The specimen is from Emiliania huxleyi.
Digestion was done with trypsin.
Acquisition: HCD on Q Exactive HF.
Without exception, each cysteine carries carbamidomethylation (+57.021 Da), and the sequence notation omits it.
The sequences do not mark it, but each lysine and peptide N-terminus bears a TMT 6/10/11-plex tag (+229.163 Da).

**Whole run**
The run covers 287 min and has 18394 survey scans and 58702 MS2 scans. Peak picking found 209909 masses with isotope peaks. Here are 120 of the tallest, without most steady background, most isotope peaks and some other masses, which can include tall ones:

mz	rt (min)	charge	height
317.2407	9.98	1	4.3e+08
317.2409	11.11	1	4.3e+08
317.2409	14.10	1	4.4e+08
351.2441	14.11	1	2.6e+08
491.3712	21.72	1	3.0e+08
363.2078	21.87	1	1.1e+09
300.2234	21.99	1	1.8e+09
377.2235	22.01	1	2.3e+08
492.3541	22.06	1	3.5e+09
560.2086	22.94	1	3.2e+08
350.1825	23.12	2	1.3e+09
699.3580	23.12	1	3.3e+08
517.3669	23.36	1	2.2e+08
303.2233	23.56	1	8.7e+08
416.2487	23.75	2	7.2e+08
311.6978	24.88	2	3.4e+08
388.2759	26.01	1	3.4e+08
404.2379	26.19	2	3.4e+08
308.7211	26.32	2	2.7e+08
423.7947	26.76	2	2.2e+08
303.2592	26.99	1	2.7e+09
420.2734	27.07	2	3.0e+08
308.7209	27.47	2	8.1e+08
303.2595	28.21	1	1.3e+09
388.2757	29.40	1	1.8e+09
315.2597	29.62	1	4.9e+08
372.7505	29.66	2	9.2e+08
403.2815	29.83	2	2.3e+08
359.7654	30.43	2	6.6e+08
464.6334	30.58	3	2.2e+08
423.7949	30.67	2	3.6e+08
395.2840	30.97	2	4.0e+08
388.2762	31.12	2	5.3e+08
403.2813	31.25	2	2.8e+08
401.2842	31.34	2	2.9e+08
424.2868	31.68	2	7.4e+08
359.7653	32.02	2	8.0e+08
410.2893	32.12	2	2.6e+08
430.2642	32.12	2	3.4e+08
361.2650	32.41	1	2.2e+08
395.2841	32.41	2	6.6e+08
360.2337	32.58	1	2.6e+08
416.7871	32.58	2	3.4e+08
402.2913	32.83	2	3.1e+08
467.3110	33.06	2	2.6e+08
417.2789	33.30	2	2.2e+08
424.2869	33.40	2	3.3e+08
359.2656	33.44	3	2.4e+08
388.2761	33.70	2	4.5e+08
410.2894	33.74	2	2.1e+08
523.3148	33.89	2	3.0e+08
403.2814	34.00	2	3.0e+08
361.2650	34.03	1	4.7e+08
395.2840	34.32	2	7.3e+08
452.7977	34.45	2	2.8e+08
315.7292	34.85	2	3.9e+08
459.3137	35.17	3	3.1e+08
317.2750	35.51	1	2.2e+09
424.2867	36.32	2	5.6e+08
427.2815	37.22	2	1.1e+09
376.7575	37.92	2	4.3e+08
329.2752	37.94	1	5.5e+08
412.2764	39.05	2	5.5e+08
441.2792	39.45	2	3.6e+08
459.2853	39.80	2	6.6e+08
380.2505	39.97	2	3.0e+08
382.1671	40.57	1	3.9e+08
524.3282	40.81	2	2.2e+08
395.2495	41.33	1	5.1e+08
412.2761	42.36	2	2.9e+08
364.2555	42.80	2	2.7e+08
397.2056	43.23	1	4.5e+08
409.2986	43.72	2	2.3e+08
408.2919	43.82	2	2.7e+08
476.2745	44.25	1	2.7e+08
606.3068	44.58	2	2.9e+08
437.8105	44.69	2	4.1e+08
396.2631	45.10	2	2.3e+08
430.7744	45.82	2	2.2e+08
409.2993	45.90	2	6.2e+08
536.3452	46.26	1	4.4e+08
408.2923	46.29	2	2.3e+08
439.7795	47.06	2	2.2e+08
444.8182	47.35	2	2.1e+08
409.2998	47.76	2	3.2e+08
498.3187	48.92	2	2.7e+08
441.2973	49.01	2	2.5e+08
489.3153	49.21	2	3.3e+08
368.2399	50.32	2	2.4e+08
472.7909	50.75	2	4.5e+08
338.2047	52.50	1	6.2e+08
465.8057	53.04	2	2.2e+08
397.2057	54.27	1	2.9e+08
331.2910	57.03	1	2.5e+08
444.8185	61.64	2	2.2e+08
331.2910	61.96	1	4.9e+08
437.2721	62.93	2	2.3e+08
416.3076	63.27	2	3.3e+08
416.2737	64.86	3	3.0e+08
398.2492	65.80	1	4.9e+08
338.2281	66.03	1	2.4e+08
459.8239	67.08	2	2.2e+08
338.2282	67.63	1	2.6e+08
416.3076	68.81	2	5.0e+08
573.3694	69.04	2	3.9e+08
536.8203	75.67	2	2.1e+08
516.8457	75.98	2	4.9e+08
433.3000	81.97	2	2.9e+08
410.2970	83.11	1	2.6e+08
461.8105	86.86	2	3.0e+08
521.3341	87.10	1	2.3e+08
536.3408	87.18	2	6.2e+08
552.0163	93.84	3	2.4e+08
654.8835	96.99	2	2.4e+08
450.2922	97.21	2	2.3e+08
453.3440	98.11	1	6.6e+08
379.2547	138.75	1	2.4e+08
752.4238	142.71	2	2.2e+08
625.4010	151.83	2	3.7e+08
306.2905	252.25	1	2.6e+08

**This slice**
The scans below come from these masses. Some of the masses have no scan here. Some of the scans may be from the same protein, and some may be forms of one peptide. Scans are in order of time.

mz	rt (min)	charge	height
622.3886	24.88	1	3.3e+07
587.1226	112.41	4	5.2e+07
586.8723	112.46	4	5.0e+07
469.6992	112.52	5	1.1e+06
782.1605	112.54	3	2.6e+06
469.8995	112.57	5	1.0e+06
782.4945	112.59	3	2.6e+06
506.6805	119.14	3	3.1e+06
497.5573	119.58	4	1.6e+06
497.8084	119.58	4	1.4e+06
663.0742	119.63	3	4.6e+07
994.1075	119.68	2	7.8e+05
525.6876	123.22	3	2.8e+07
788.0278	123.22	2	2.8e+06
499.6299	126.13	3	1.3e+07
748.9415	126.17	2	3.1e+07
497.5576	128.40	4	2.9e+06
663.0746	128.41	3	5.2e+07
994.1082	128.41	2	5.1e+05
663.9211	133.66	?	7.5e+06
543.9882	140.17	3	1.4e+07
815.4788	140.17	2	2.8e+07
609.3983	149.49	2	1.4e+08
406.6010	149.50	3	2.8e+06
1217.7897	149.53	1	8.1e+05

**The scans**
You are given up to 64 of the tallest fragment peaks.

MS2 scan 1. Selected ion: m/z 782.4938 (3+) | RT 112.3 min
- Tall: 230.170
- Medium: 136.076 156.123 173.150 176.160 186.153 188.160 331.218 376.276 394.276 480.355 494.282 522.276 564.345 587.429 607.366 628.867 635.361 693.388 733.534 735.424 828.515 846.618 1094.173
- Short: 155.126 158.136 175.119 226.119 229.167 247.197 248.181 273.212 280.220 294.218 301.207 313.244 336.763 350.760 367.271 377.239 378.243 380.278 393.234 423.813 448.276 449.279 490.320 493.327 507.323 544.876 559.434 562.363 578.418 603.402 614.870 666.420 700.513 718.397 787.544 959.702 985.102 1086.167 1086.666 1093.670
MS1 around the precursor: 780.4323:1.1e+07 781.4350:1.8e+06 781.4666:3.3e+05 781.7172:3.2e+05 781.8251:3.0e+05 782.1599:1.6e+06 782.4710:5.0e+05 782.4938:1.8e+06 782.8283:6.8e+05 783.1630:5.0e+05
Peaks accounted for:
y1: 376.276
y2: 733.534
y2 2+: 367.271
y3: 846.618
y3 2+: 423.813
y4: 959.702
y4 2+: 480.355
y5 2+: 544.876
y7 2+: 666.420
b1: 587.429
b1 2+: 294.218
b2: 700.513
b2 2+: 350.760
b3: 787.544
b3 2+: 394.276
b5 2+: 507.323
b6 2+: 564.345
b7 2+: 628.867
b8 2+: 693.388
b11 2+: 985.102
a1: 559.434
cleaved tag: 230.170
Matches:
1) KLSPENEELLKK as its M+1 isotope | 0.99
Source protein: ATP synthase subunit alpha, chloroplastic (atpA, Q4G397)

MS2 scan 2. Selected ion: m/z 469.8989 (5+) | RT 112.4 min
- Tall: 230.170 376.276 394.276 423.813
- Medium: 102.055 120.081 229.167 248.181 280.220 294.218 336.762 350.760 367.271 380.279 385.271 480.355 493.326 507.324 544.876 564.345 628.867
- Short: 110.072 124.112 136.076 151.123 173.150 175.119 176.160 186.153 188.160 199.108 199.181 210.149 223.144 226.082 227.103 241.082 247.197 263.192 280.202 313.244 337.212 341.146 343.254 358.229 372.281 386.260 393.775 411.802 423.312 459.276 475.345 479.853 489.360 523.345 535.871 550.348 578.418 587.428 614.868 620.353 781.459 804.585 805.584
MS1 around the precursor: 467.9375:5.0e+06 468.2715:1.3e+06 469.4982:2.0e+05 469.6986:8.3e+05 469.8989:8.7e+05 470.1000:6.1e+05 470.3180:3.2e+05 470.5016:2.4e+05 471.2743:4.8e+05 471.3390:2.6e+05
Peaks accounted for:
y1: 376.276
y2 2+: 367.271
y3 2+: 423.813
y4 2+: 480.355
y5 2+: 544.876
b1: 587.428
b1 2+: 294.218
b2 2+: 350.760
b3 2+: 394.276
b5 2+: 507.324
b6 2+: 564.345
b7 2+: 628.867
y5-H2O 2+: 535.871
b3-H2O 2+: 385.271
b7-NH3 2+: 620.353
internal PE-CO: 199.108
internal PE: 227.103
internal PEN: 341.146
Imm-E: 102.055
cleaved tag: 230.170
Matches:
1) KLSPENEELLKK as its M+1 isotope | 0.99
Source protein: ATP synthase subunit alpha, chloroplastic (atpA, Q4G397)

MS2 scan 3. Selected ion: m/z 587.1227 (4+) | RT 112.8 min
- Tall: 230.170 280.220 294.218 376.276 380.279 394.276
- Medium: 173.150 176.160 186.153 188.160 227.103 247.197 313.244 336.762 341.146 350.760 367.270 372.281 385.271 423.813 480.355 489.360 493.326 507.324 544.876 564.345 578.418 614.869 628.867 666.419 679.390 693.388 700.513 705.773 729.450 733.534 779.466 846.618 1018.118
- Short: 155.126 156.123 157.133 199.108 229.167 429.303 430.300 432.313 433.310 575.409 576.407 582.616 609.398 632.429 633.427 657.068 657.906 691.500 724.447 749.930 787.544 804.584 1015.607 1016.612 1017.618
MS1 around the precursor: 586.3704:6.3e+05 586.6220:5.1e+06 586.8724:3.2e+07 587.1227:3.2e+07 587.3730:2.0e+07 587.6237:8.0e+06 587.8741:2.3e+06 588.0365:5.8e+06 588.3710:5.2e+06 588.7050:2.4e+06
Peaks accounted for:
y1: 376.276
y2: 733.534
y2 2+: 367.270
y3: 846.618
y3 2+: 423.813
y4 2+: 480.355
y5 2+: 544.876
y6 2+: 609.398
y7 2+: 666.419
y9 2+: 779.466
b1 2+: 294.218
b2: 700.513
b2 2+: 350.760
b3: 787.544
b3 2+: 394.276
b5 2+: 507.324
b6 2+: 564.345
b7 2+: 628.867
b8 2+: 693.388
b9 2+: 749.930
b11 3+: 657.068
y7-NH3 2+: 657.906
b3-H2O 2+: 385.271
p-NH3 4+: 582.616
internal PE-CO: 199.108
internal PE: 227.103
internal PEN: 341.146
cleaved tag: 230.170
Matches:
1) KLSPENEELLKK as its M+1 isotope | 0.99
Source protein: ATP synthase subunit alpha, chloroplastic (atpA, Q4G397)

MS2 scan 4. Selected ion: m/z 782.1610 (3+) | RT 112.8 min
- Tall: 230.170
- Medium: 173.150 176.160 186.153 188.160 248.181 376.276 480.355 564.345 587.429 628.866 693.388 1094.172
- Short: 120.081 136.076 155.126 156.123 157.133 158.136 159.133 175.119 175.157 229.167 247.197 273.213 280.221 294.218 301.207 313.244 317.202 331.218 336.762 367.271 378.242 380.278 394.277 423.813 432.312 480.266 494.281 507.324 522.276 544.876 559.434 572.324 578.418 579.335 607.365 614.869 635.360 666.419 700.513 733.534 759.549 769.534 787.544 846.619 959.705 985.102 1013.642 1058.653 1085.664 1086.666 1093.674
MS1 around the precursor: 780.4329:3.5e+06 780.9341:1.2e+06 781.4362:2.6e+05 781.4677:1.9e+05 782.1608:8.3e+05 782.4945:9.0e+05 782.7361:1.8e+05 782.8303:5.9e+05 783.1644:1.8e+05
Peaks accounted for:
y1: 376.276
y2: 733.534
y2 2+: 367.271
y3: 846.619
y3 2+: 423.813
y4: 959.705
y4 2+: 480.355
y5 2+: 544.876
y7 2+: 666.419
b1: 587.429
b1 2+: 294.218
b2: 700.513
b3: 787.544
b3 2+: 394.277
b5: 1013.642
b5 2+: 507.324
b6 2+: 564.345
b7 2+: 628.866
b8 2+: 693.388
b11 2+: 985.102
b3-H2O: 769.534
a1: 559.434
a3: 759.549
cleaved tag: 230.170
Matches:
1) KLSPENEELLKK | 0.99
Source protein: ATP synthase subunit alpha, chloroplastic (atpA, Q4G397)

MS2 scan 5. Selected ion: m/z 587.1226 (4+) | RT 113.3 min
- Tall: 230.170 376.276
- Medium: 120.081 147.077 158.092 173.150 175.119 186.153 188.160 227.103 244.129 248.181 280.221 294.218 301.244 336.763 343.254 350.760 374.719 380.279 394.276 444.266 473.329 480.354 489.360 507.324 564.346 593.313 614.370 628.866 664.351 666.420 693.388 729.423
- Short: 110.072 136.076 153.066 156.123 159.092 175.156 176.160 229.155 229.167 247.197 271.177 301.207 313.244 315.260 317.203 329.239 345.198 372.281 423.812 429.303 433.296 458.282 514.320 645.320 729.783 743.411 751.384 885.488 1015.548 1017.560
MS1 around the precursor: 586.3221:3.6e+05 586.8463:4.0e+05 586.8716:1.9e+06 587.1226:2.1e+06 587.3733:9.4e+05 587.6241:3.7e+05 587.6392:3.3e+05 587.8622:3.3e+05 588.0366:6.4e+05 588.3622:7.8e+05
Peaks accounted for:
y1: 376.276
y3 2+: 423.812
y4 2+: 480.354
y7 2+: 666.420
b1 2+: 294.218
b2 2+: 350.760
b3 2+: 394.276
b5 2+: 507.324
b6 2+: 564.346
b7 2+: 628.866
b8 2+: 693.388
cleaved tag: 230.170
Matches:
1) KLSPENEELLKK as its M+1 isotope | 0.95
Source protein: ATP synthase subunit alpha, chloroplastic (atpA, Q4G397)

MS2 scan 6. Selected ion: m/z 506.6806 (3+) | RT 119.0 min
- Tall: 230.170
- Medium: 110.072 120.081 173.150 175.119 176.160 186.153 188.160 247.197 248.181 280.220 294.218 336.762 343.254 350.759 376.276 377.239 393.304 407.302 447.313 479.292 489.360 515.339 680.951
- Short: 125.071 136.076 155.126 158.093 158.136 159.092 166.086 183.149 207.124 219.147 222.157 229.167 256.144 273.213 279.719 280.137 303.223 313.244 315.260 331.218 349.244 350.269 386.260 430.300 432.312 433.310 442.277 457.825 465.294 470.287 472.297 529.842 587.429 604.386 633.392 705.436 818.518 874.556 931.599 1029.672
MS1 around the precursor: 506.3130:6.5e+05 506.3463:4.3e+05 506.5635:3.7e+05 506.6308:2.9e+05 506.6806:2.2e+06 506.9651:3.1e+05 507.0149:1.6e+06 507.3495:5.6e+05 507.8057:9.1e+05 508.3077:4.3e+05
Peaks accounted for:
y1: 376.276
y2: 489.360
y3: 604.386
y4: 705.436
y5: 818.518
y6: 931.599
b1: 587.429
b1 2+: 294.218
b2 2+: 350.759
b3 2+: 407.302
b4 2+: 457.825
b5: 1029.672
b5 2+: 515.339
cleaved tag: 230.170
Matches:
1) KILTDLK | 0.99
Source protein: ATP synthase subunit alpha, chloroplastic (atpA, Q4G397)

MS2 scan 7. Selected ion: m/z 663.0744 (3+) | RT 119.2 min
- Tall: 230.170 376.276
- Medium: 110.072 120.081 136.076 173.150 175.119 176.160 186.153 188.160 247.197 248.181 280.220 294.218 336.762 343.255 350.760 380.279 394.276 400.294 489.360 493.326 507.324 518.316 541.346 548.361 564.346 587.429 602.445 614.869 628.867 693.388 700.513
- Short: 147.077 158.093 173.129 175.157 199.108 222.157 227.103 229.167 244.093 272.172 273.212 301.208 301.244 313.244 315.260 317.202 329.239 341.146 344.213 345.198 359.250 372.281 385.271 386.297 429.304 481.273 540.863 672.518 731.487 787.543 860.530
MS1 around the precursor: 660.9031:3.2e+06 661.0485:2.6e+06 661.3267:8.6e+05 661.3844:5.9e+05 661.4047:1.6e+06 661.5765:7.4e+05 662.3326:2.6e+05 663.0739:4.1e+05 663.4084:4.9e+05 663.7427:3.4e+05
Compared with scan 4, this peptide measures about 357.26 Da lighter. Recurring here: scan 4's b2, b3, b3 2+, b5 2+, b6 2+, b7 2+, b8 2+ and y1. Shifted by that mass: scan 4's y3 to 489.360 (y2 here), y4 to 602.445 (y3 here).
Peaks accounted for:
y1: 376.276
y2: 489.360
y3: 602.445
y4: 731.487
y5: 860.530
b1: 587.429
b1 2+: 294.218
b2: 700.513
b2 2+: 350.760
b3: 787.543
b3 2+: 394.276
b5 2+: 507.324
b6 2+: 564.346
b7 2+: 628.867
b8 2+: 693.388
y1-NH3: 359.250
b3-H2O 2+: 385.271
a2: 672.518
internal PEN: 341.146
cleaved tag: 230.170
Matches:
1) KLSPENEELLK | 0.99
Source protein: ATP synthase subunit alpha, chloroplastic (atpA, Q4G397)

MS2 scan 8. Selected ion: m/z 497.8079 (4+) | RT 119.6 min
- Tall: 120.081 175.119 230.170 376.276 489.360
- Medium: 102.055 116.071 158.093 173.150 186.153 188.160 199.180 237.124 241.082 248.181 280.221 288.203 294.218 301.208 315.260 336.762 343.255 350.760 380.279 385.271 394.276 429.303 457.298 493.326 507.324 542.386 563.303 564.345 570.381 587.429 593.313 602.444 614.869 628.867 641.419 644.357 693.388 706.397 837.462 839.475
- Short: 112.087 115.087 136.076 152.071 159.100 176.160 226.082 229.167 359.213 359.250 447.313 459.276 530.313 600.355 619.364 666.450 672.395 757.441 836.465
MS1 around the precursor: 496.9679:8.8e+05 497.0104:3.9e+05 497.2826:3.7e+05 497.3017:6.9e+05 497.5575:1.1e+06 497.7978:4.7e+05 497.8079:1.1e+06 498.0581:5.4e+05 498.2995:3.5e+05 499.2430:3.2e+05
Peaks accounted for:
y1: 376.276
y2: 489.360
y3: 602.444
y9 2+: 644.357
b1: 587.429
b1 2+: 294.218
b2 2+: 350.760
b3 2+: 394.276
b5 2+: 507.324
b6 2+: 564.345
b7 2+: 628.867
b8 2+: 693.388
y1-NH3: 359.250
b3-H2O 2+: 385.271
Imm-E: 102.055
cleaved tag: 230.170
Matches:
1) KLSPENEELLK as its M+1 isotope | 0.99
Source protein: ATP synthase subunit alpha, chloroplastic (atpA, Q4G397)

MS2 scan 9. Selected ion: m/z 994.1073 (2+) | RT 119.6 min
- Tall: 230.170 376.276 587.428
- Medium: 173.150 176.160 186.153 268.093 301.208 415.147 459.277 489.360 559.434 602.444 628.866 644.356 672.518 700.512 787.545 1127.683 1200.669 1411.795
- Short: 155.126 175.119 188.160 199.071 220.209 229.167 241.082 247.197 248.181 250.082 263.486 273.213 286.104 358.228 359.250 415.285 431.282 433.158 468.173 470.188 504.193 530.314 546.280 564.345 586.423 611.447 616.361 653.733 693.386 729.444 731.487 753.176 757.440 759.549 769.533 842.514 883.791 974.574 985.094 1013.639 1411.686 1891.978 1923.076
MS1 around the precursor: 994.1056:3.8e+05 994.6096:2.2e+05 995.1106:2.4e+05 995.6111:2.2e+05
Same neutral mass as scan 7, in a different charge state and at about the same time. The peaks in common include that scan's b3, b6 2+, b7 2+, b8 2+, y1, y2, y3 and y4.
Peaks accounted for:
y1: 376.276
y2: 489.360
y3: 602.444
y4: 731.487
y6: 974.574
y8: 1200.669
y9 2+: 644.356
b1: 587.428
b2: 700.512
b3: 787.545
b5: 1013.639
b6: 1127.683
b6 2+: 564.345
b7 2+: 628.866
b8 2+: 693.386
y1-NH3: 359.250
y5-H2O: 842.514
b3-H2O: 769.533
a1: 559.434
a2: 672.518
a3: 759.549
p-H2O 2+: 985.094
internal PENE: 470.188
cleaved tag: 230.170
Matches:
1) KLSPENEELLK | 0.99
Source protein: ATP synthase subunit alpha, chloroplastic (atpA, Q4G397)

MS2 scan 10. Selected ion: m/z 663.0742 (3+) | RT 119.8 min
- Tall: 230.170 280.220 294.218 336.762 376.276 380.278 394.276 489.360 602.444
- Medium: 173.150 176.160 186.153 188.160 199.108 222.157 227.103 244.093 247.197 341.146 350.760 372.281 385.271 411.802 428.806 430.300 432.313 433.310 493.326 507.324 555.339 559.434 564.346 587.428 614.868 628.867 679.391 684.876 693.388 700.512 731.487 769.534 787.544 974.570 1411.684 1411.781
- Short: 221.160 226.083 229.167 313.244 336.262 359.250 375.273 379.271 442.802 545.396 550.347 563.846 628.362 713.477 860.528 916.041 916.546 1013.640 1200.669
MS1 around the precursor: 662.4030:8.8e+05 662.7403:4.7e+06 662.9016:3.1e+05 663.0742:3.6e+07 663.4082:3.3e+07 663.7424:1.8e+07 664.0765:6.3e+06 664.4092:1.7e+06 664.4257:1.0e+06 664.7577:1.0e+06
The same precursor as scan 7. Recurring here: that scan's b6 2+, b7 2+, b8 2+, y1, y2, y3, y4 and y5.
Peaks accounted for:
y1: 376.276
y2: 489.360
y3: 602.444
y4: 731.487
y5: 860.528
y6: 974.570
y8: 1200.669
b1: 587.428
b1 2+: 294.218
b2: 700.512
b2 2+: 350.760
b3: 787.544
b3 2+: 394.276
b4 2+: 442.802
b5: 1013.640
b5 2+: 507.324
b6 2+: 564.346
b7 2+: 628.867
b8 2+: 693.388
y1-NH3: 359.250
y4-H2O: 713.477
b3-H2O: 769.534
b3-H2O 2+: 385.271
b6-H2O 2+: 555.339
b8-NH3 2+: 684.876
a1: 559.434
internal PE-CO: 199.108
internal EN-H2O: 226.083
internal PE: 227.103
internal EN: 244.093
internal PEN: 341.146
cleaved tag: 230.170
Matches:
1) KLSPENEELLK | 0.99
Source protein: ATP synthase subunit alpha, chloroplastic (atpA, Q4G397)

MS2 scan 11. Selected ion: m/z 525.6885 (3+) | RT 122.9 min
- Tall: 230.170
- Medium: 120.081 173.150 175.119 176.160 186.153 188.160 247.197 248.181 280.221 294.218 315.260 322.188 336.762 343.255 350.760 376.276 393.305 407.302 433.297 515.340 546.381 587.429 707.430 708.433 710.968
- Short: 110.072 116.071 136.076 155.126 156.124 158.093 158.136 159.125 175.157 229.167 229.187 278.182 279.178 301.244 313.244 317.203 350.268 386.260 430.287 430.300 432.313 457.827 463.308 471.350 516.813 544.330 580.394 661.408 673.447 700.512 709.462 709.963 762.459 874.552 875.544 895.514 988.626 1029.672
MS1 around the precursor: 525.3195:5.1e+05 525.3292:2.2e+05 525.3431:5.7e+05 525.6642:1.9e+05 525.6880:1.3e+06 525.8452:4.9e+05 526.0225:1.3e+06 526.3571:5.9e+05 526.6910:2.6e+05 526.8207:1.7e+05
Compared with scan 6, the neutral mass is about 57.02 Da heavier. Recurring here: scan 6's b1, b1 2+, b2 2+, b3 2+, b4 2+, b5 and b5 2+. Moved by the same mass: that scan's y1 to 433.297 (y2 here), y2 to 546.381 (y3 here), y3 to 661.408 (y4 here), y4 to 762.459 (y5 here), y5 to 875.544 (y6 here).
Peaks accounted for:
y2: 433.297
y3: 546.381
y4: 661.408
y5: 762.459
y6: 875.544
y7: 988.626
b1: 587.429
b1 2+: 294.218
b2: 700.512
b2 2+: 350.760
b3 2+: 407.302
b4 2+: 457.827
b5: 1029.672
b5 2+: 515.340
cleaved tag: 230.170
Matches:
1) KILTDLKG | 0.99
Source protein: ATP synthase subunit alpha, chloroplastic (atpA, Q4G397)

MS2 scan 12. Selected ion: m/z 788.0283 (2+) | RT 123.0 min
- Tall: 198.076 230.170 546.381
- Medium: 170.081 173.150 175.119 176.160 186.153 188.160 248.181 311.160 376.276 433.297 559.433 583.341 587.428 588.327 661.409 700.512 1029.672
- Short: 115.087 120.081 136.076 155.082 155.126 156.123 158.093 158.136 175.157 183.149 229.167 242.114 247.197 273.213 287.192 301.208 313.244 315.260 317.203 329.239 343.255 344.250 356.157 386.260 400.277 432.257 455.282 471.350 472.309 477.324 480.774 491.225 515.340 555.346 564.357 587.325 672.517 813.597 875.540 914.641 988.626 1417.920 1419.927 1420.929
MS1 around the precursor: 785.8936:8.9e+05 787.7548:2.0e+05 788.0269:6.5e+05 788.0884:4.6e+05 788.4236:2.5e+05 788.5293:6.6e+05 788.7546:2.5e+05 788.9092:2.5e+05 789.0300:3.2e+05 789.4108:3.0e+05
The same neutral mass as scan 11, at another charge and at about the same time. Shared peaks include scan 11's b2, b5, b5 2+, y2, y3, y4, y6 and y7.
Peaks accounted for:
y2: 433.297
y3: 546.381
y4: 661.409
y6: 875.540
y7: 988.626
b1: 587.428
b2: 700.512
b3: 813.597
b4: 914.641
b5: 1029.672
b5 2+: 515.340
a1: 559.433
a2: 672.517
cleaved tag: 230.170
Matches:
1) KILTDLKG | 0.98
Source protein: ATP synthase subunit alpha, chloroplastic (atpA, Q4G397)

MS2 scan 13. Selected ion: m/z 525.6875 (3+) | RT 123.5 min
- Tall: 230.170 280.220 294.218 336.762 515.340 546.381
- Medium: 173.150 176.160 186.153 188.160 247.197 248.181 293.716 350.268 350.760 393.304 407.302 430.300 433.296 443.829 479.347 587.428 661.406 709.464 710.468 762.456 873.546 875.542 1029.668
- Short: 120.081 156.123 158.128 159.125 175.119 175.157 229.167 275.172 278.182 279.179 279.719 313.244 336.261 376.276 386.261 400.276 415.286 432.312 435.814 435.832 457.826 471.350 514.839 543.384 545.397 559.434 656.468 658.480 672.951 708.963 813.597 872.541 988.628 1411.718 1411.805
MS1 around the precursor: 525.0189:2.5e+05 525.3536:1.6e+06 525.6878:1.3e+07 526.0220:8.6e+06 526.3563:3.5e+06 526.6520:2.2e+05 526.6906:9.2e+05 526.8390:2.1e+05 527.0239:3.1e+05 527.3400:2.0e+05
The same neutral mass as scan 12, at another charge and at about the same time. Recurring here: scan 12's b3, b5, b5 2+, y2, y3, y4, y6 and y7.
Peaks accounted for:
y2: 433.296
y3: 546.381
y4: 661.406
y5: 762.456
y6: 875.542
y7: 988.628
b1: 587.428
b1 2+: 294.218
b2 2+: 350.760
b3: 813.597
b3 2+: 407.302
b4 2+: 457.826
b5: 1029.668
b5 2+: 515.340
y2-H2O: 415.286
a1: 559.434
cleaved tag: 230.170
Matches:
1) KILTDLKG | 0.99
Source protein: ATP synthase subunit alpha, chloroplastic (atpA, Q4G397)

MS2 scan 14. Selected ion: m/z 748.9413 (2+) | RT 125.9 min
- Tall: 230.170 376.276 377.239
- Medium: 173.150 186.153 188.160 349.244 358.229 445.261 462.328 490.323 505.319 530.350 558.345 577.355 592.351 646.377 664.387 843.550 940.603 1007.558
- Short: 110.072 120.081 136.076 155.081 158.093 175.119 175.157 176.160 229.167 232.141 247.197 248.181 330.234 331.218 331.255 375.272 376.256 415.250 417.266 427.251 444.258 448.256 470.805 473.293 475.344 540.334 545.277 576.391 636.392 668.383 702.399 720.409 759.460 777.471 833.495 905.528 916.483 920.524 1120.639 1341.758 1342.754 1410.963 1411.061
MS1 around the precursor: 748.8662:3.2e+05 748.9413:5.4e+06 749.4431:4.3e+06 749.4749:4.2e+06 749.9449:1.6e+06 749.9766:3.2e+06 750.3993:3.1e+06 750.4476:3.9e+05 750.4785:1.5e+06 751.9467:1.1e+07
Peaks accounted for:
y1: 376.276
y2: 505.319
y3: 592.351
y4: 720.409
y5: 833.495
y6: 920.524
y7: 1007.558
y8: 1120.639
b1: 377.239
b2: 490.323
b3: 577.355
b4: 664.387
b5: 777.471
b6: 905.528
y4-H2O: 702.399
b4-H2O: 646.377
b5-H2O: 759.460
a1: 349.244
a2: 462.328
a4: 636.392
Imm-F: 120.081
cleaved tag: 230.170
Matches:
1) FISSIQSEK | 0.99
Source protein: ATP synthase subunit alpha, chloroplastic (atpA, Q4G397)

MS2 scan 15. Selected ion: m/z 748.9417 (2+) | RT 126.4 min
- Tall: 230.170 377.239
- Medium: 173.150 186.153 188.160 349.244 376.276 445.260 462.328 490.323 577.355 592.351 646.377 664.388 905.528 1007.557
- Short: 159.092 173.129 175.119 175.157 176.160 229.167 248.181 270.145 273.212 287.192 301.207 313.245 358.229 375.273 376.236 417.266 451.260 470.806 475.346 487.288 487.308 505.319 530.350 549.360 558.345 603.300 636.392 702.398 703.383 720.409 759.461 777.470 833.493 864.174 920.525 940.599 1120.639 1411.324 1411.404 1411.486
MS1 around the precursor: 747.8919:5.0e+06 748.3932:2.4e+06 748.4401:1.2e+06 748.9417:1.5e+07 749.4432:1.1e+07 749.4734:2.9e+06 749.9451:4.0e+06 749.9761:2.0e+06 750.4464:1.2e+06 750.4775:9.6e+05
Same precursor as scan 14. Shared peaks include scan 14's y1, y2, y3, y4, y5, y6, y7 and y8.
Peaks accounted for:
y1: 376.276
y2: 505.319
y3: 592.351
y4: 720.409
y5: 833.493
y6: 920.525
y7: 1007.557
y8: 1120.639
b1: 377.239
b2: 490.323
b3: 577.355
b4: 664.388
b5: 777.470
b6: 905.528
y2-H2O: 487.308
y4-H2O: 702.398
y4-NH3: 703.383
b4-H2O: 646.377
b5-H2O: 759.461
a1: 349.244
a2: 462.328
a3: 549.360
a4: 636.392
cleaved tag: 230.170
Matches:
1) FISSIQSEK | 0.99
Source protein: ATP synthase subunit alpha, chloroplastic (atpA, Q4G397)

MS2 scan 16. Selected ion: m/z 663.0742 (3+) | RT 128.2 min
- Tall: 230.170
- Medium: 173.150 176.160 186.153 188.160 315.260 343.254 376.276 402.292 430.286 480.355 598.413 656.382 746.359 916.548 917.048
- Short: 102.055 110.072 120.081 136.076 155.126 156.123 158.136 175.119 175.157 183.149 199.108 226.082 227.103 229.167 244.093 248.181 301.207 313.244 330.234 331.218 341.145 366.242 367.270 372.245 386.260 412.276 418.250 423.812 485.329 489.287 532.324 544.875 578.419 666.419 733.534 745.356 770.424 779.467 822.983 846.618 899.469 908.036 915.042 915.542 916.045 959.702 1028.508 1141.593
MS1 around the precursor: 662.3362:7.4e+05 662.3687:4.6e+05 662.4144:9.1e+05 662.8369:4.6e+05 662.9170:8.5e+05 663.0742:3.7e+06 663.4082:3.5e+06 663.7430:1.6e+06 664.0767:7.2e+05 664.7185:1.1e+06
Compared with scan 4, the neutral mass is about 357.26 Da lighter. The peaks in common include that scan's y2, y2 2+, y3, y3 2+, y4, y4 2+, y5 2+ and y7 2+. Moved by the same mass: scan 4's b2 to 343.254 (b1 here), b3 to 430.286 (b2 here), b5 to 656.382 (b4 here).
Peaks accounted for:
y1: 376.276
y2: 733.534
y2 2+: 367.270
y3: 846.618
y3 2+: 423.812
y4: 959.702
y4 2+: 480.355
y5 2+: 544.875
y7 2+: 666.419
y9 2+: 779.467
y10 2+: 822.983
b1: 343.254
b2: 430.286
b4: 656.382
b5: 770.424
b6: 899.469
b7: 1028.508
b8: 1141.593
b2-H2O: 412.276
a1: 315.260
a2: 402.292
internal PEN: 341.145
Imm-E: 102.055
cleaved tag: 230.170
Matches:
1) LSPENEELLKK | 0.99
Source protein: ATP synthase subunit alpha, chloroplastic (atpA, Q4G397)

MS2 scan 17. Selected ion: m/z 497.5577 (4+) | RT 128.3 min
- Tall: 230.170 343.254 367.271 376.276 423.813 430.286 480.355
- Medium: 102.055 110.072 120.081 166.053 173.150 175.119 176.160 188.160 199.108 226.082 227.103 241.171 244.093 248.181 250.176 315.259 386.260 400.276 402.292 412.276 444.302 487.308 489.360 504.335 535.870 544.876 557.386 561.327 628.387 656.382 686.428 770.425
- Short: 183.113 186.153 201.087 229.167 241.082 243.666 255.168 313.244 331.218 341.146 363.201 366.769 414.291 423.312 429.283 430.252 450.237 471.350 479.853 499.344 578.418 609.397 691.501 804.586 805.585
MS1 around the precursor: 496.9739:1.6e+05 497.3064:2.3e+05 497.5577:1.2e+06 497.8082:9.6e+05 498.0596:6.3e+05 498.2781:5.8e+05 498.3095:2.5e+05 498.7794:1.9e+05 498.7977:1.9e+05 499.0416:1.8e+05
The same neutral mass as scan 16, at another charge and at about the same time. The peaks in common include that scan's b2, b4, b5, y1, y2 2+, y3 2+, y4 2+ and y5 2+.
Peaks accounted for:
y1: 376.276
y2 2+: 367.271
y3 2+: 423.813
y4 2+: 480.355
y5 2+: 544.876
y6 2+: 609.397
b1: 343.254
b2: 430.286
b4: 656.382
b5: 770.425
y5-H2O 2+: 535.870
b2-H2O: 412.276
a1: 315.259
a2: 402.292
a3: 499.344
a4: 628.387
internal PE-CO: 199.108
internal EN-H2O: 226.082
internal PE: 227.103
internal EN: 244.093
internal PEN: 341.146
internal LK: 471.350
Imm-E: 102.055
cleaved tag: 230.170
Matches:
1) LSPENEELLKK | 0.99
Source protein: ATP synthase subunit alpha, chloroplastic (atpA, Q4G397)

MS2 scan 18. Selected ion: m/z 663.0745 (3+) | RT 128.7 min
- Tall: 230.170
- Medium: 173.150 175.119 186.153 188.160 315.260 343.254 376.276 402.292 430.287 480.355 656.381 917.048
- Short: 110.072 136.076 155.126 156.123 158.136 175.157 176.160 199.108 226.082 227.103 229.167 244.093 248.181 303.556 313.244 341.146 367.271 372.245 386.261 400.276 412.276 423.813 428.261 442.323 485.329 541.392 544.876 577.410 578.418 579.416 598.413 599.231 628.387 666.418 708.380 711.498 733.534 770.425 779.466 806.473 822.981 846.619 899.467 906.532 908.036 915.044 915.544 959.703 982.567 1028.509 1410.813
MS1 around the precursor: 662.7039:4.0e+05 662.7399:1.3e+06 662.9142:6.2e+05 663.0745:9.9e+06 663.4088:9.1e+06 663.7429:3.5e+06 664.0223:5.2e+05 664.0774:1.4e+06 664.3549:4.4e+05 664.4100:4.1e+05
The same neutral mass as scan 17, in a different charge state and at about the same time. The peaks in common include that scan's b2, b4, b5, y1, y2 2+, y3 2+, y4 2+ and y5 2+.
Peaks accounted for:
y1: 376.276
y2: 733.534
y2 2+: 367.271
y3: 846.619
y3 2+: 423.813
y4: 959.703
y4 2+: 480.355
y5 2+: 544.876
y7 2+: 666.418
y9 2+: 779.466
y10 2+: 822.981
b1: 343.254
b2: 430.287
b4: 656.381
b5: 770.425
b6: 899.467
b7: 1028.509
b10 2+: 806.473
b2-H2O: 412.276
a1: 315.260
a2: 402.292
a4: 628.387
internal PEN: 341.146
internal PENEE: 599.231
cleaved tag: 230.170
Matches:
1) LSPENEELLKK | 0.99
Source protein: ATP synthase subunit alpha, chloroplastic (atpA, Q4G397)

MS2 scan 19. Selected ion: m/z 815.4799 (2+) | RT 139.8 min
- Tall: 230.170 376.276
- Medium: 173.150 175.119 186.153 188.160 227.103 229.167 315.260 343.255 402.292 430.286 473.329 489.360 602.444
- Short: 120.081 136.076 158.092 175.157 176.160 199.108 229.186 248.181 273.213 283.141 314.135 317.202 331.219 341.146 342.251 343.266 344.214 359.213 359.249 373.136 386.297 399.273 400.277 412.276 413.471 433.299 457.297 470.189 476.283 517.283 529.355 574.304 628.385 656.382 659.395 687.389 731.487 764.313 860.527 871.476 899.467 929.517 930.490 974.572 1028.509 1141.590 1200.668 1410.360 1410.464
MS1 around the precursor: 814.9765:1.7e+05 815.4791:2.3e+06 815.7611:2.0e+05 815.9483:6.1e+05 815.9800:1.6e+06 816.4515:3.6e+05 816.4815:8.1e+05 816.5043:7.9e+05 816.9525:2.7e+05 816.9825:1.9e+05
Relative to scan 9, the neutral mass is about 357.25 Da lighter. Shared peaks include scan 9's y1, y2, y3, y4, y6 and y8. Moved by the same mass: scan 9's b2 to 343.255 (b1 here), b3 to 430.286 (b2 here), b5 to 656.382 (b4 here).
Peaks accounted for:
y1: 376.276
y2: 489.360
y3: 602.444
y4: 731.487
y5: 860.527
y6: 974.572
y8: 1200.668
b1: 343.255
b2: 430.286
b4: 656.382
b6: 899.467
b7: 1028.509
b8: 1141.590
y1-NH3: 359.249
b2-H2O: 412.276
a1: 315.260
a2: 402.292
a4: 628.385
a6: 871.476
internal SPE: 314.135
internal PEN: 341.146
internal ENE: 373.136
internal PENE: 470.189
cleaved tag: 230.170
Matches:
1) LSPENEELLK | 0.99
Source protein: ATP synthase subunit alpha, chloroplastic (atpA, Q4G397)

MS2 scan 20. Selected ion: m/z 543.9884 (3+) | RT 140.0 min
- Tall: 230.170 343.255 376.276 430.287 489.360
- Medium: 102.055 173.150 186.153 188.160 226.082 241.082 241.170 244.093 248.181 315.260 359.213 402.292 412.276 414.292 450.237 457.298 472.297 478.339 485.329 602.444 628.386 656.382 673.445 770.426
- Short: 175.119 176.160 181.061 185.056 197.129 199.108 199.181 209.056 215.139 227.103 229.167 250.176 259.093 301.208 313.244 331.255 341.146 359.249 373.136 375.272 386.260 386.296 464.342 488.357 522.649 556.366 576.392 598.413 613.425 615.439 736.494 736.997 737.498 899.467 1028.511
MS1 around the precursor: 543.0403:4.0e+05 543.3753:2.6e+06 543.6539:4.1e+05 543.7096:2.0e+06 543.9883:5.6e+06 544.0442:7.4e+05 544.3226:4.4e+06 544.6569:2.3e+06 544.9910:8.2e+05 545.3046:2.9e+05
Same neutral mass as scan 19, in a different charge state and at about the same time. Shared peaks include scan 19's b1, b2, b4, b6, b7, y1, y2 and y3.
Peaks accounted for:
y1: 376.276
y2: 489.360
y3: 602.444
b1: 343.255
b2: 430.287
b4: 656.382
b5: 770.426
b6: 899.467
b7: 1028.511
y1-NH3: 359.249
b2-H2O: 412.276
a1: 315.260
a2: 402.292
a4: 628.386
internal PE-CO: 199.108
internal EN-H2O: 226.082
internal PE: 227.103
internal EE-H2O: 241.082
internal EN: 244.093
internal EE: 259.093
internal PEN: 341.146
internal ENE: 373.136
Imm-E: 102.055
cleaved tag: 230.170
Matches:
1) LSPENEELLK | 0.99
Source protein: ATP synthase subunit alpha, chloroplastic (atpA, Q4G397)

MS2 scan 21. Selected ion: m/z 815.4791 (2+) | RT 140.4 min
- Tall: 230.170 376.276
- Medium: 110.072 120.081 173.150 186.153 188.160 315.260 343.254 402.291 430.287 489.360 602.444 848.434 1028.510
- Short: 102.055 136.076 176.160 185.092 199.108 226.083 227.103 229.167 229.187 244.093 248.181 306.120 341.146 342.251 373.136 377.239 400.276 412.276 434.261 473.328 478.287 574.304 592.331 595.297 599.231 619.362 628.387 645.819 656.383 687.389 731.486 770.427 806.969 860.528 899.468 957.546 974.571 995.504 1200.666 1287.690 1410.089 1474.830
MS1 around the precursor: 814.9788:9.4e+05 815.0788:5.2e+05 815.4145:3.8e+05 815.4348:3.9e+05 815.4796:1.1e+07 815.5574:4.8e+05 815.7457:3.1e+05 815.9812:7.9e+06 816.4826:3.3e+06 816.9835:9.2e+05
The same neutral mass as scan 20, in a different charge state and at about the same time. The peaks in common include scan 20's b2, b4, b5, b6, b7, y1, y2 and y3.
Peaks accounted for:
y1: 376.276
y2: 489.360
y3: 602.444
y4: 731.486
y5: 860.528
y6: 974.571
y8: 1200.666
y9: 1287.690
b1: 343.254
b2: 430.287
b4: 656.383
b5: 770.427
b6: 899.468
b7: 1028.510
y6-NH3: 957.546
b2-H2O: 412.276
a1: 315.260
a2: 402.291
a4: 628.387
p-NH3 2+: 806.969
internal SP: 185.092
internal PE-CO: 199.108
internal EN-H2O: 226.083
internal PE: 227.103
internal EN: 244.093
internal PEN: 341.146
internal ENE: 373.136
internal PENEE: 599.231
Imm-E: 102.055
cleaved tag: 230.170
Matches:
1) LSPENEELLK | 0.99
Source protein: ATP synthase subunit alpha, chloroplastic (atpA, Q4G397)

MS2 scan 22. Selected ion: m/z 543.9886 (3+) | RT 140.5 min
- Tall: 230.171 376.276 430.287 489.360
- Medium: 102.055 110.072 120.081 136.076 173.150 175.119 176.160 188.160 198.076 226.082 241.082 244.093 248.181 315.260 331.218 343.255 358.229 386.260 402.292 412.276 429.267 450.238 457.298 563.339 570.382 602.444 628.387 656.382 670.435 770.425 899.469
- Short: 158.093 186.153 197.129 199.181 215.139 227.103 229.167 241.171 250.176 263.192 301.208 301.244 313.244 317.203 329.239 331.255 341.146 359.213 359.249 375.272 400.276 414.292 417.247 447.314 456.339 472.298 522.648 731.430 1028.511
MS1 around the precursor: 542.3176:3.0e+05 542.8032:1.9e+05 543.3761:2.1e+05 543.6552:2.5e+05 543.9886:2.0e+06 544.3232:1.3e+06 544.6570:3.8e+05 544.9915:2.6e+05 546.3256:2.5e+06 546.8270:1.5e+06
Same neutral mass as scan 21, at another charge and at about the same time. Recurring here: scan 21's b2, b4, b5, b6, b7, y1, y2 and y3.
Peaks accounted for:
y1: 376.276
y2: 489.360
y3: 602.444
b1: 343.255
b2: 430.287
b4: 656.382
b5: 770.425
b6: 899.469
b7: 1028.511
y1-NH3: 359.249
b2-H2O: 412.276
a1: 315.260
a2: 402.292
a4: 628.387
internal EN-H2O: 226.082
internal PE: 227.103
internal EN: 244.093
internal PEN: 341.146
Imm-E: 102.055
cleaved tag: 230.171
Matches:
1) LSPENEELLK | 0.99
Source protein: ATP synthase subunit alpha, chloroplastic (atpA, Q4G397)

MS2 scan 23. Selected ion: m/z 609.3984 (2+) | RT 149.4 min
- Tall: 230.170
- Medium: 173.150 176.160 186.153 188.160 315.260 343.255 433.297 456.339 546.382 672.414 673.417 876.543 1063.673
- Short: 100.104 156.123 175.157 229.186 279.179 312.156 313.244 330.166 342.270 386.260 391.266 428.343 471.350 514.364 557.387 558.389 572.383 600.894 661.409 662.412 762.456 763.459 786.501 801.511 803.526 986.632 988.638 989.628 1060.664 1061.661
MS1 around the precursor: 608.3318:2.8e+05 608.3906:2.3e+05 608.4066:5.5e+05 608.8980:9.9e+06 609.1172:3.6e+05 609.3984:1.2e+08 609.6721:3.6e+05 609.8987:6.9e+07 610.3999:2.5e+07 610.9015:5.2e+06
Compared with scan 13, this peptide measures about 357.26 Da lighter. Shared peaks include that scan's y2, y3, y4 and y5. Shifted by that mass: that scan's b3 to 456.339 (b2 here), b5 to 672.414 (b4 here).
Peaks accounted for:
y2: 433.297
y3: 546.382
y4: 661.409
y5: 762.456
b1: 343.255
b2: 456.339
b3: 557.387
b4: 672.414
a1: 315.260
a2: 428.343
internal LTD-H2O: 312.156
internal LTD: 330.166
cleaved tag: 230.170
Matches:
1) ILTDLKG | 0.98
Source protein: ATP synthase subunit alpha, chloroplastic (atpA, Q4G397)

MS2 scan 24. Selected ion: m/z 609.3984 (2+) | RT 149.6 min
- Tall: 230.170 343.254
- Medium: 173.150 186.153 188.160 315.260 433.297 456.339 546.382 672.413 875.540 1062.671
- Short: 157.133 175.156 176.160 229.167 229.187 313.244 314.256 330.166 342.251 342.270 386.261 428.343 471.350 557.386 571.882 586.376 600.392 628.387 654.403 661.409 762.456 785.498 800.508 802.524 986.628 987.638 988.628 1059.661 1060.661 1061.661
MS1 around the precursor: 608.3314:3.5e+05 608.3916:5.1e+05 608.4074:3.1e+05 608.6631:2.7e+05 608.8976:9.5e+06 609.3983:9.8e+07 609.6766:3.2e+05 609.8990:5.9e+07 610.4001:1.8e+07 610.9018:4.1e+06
Same precursor as scan 23 and at about the same time. Recurring here: that scan's b1, b2, b3, b4, y2, y3, y4 and y5.
Peaks accounted for:
y2: 433.297
y3: 546.382
y4: 661.409
y5: 762.456
y6: 875.540
b1: 343.254
b2: 456.339
b3: 557.386
b4: 672.413
b5: 785.498
b6 2+: 571.882
b4-H2O: 654.403
a1: 315.260
a2: 428.343
p-H2O 2+: 600.392
internal LTD: 330.166
internal LK: 471.350
internal DLK: 586.376
cleaved tag: 230.170
Matches:
1) ILTDLKG | 0.99
Source protein: ATP synthase subunit alpha, chloroplastic (atpA, Q4G397)

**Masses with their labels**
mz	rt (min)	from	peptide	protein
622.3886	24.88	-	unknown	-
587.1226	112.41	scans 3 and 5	KLSPENEELLKK as its M+1 isotope	atpA
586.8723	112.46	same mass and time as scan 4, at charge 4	KLSPENEELLKK	atpA
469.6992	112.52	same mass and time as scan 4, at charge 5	KLSPENEELLKK	atpA
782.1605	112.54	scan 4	KLSPENEELLKK	atpA
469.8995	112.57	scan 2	KLSPENEELLKK as its M+1 isotope	atpA
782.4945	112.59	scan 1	KLSPENEELLKK as its M+1 isotope	atpA
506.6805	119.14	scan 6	KILTDLK	atpA
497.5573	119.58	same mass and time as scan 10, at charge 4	KLSPENEELLK	atpA
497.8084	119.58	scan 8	KLSPENEELLK as its M+1 isotope	atpA
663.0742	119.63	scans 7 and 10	KLSPENEELLK	atpA
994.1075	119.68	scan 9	KLSPENEELLK	atpA
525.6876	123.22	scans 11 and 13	KILTDLKG	atpA
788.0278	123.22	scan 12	KILTDLKG	atpA
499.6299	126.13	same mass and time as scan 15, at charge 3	FISSIQSEK	atpA
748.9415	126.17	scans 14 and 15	FISSIQSEK	atpA
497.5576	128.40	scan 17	LSPENEELLKK	atpA
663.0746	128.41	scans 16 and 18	LSPENEELLKK	atpA
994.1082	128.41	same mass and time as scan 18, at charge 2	LSPENEELLKK	atpA
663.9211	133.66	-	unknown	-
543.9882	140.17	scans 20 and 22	LSPENEELLK	atpA
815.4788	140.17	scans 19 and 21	LSPENEELLK	atpA
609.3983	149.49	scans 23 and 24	ILTDLKG	atpA
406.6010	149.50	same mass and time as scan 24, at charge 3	ILTDLKG	atpA
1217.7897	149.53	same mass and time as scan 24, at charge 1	ILTDLKG	atpA

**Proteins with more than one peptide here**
- Scans 1, 2, 3, 4, 5, 6, 7, 8, 9, 10, 11, 12, 13, 14, 15, 16, 17, 18, 19, 20, 21, 22, 23 and 24: 8 peptides of ATP synthase subunit alpha, chloroplastic (atpA, Q4G397). These scans cover residues 472-499 of its 499 residues.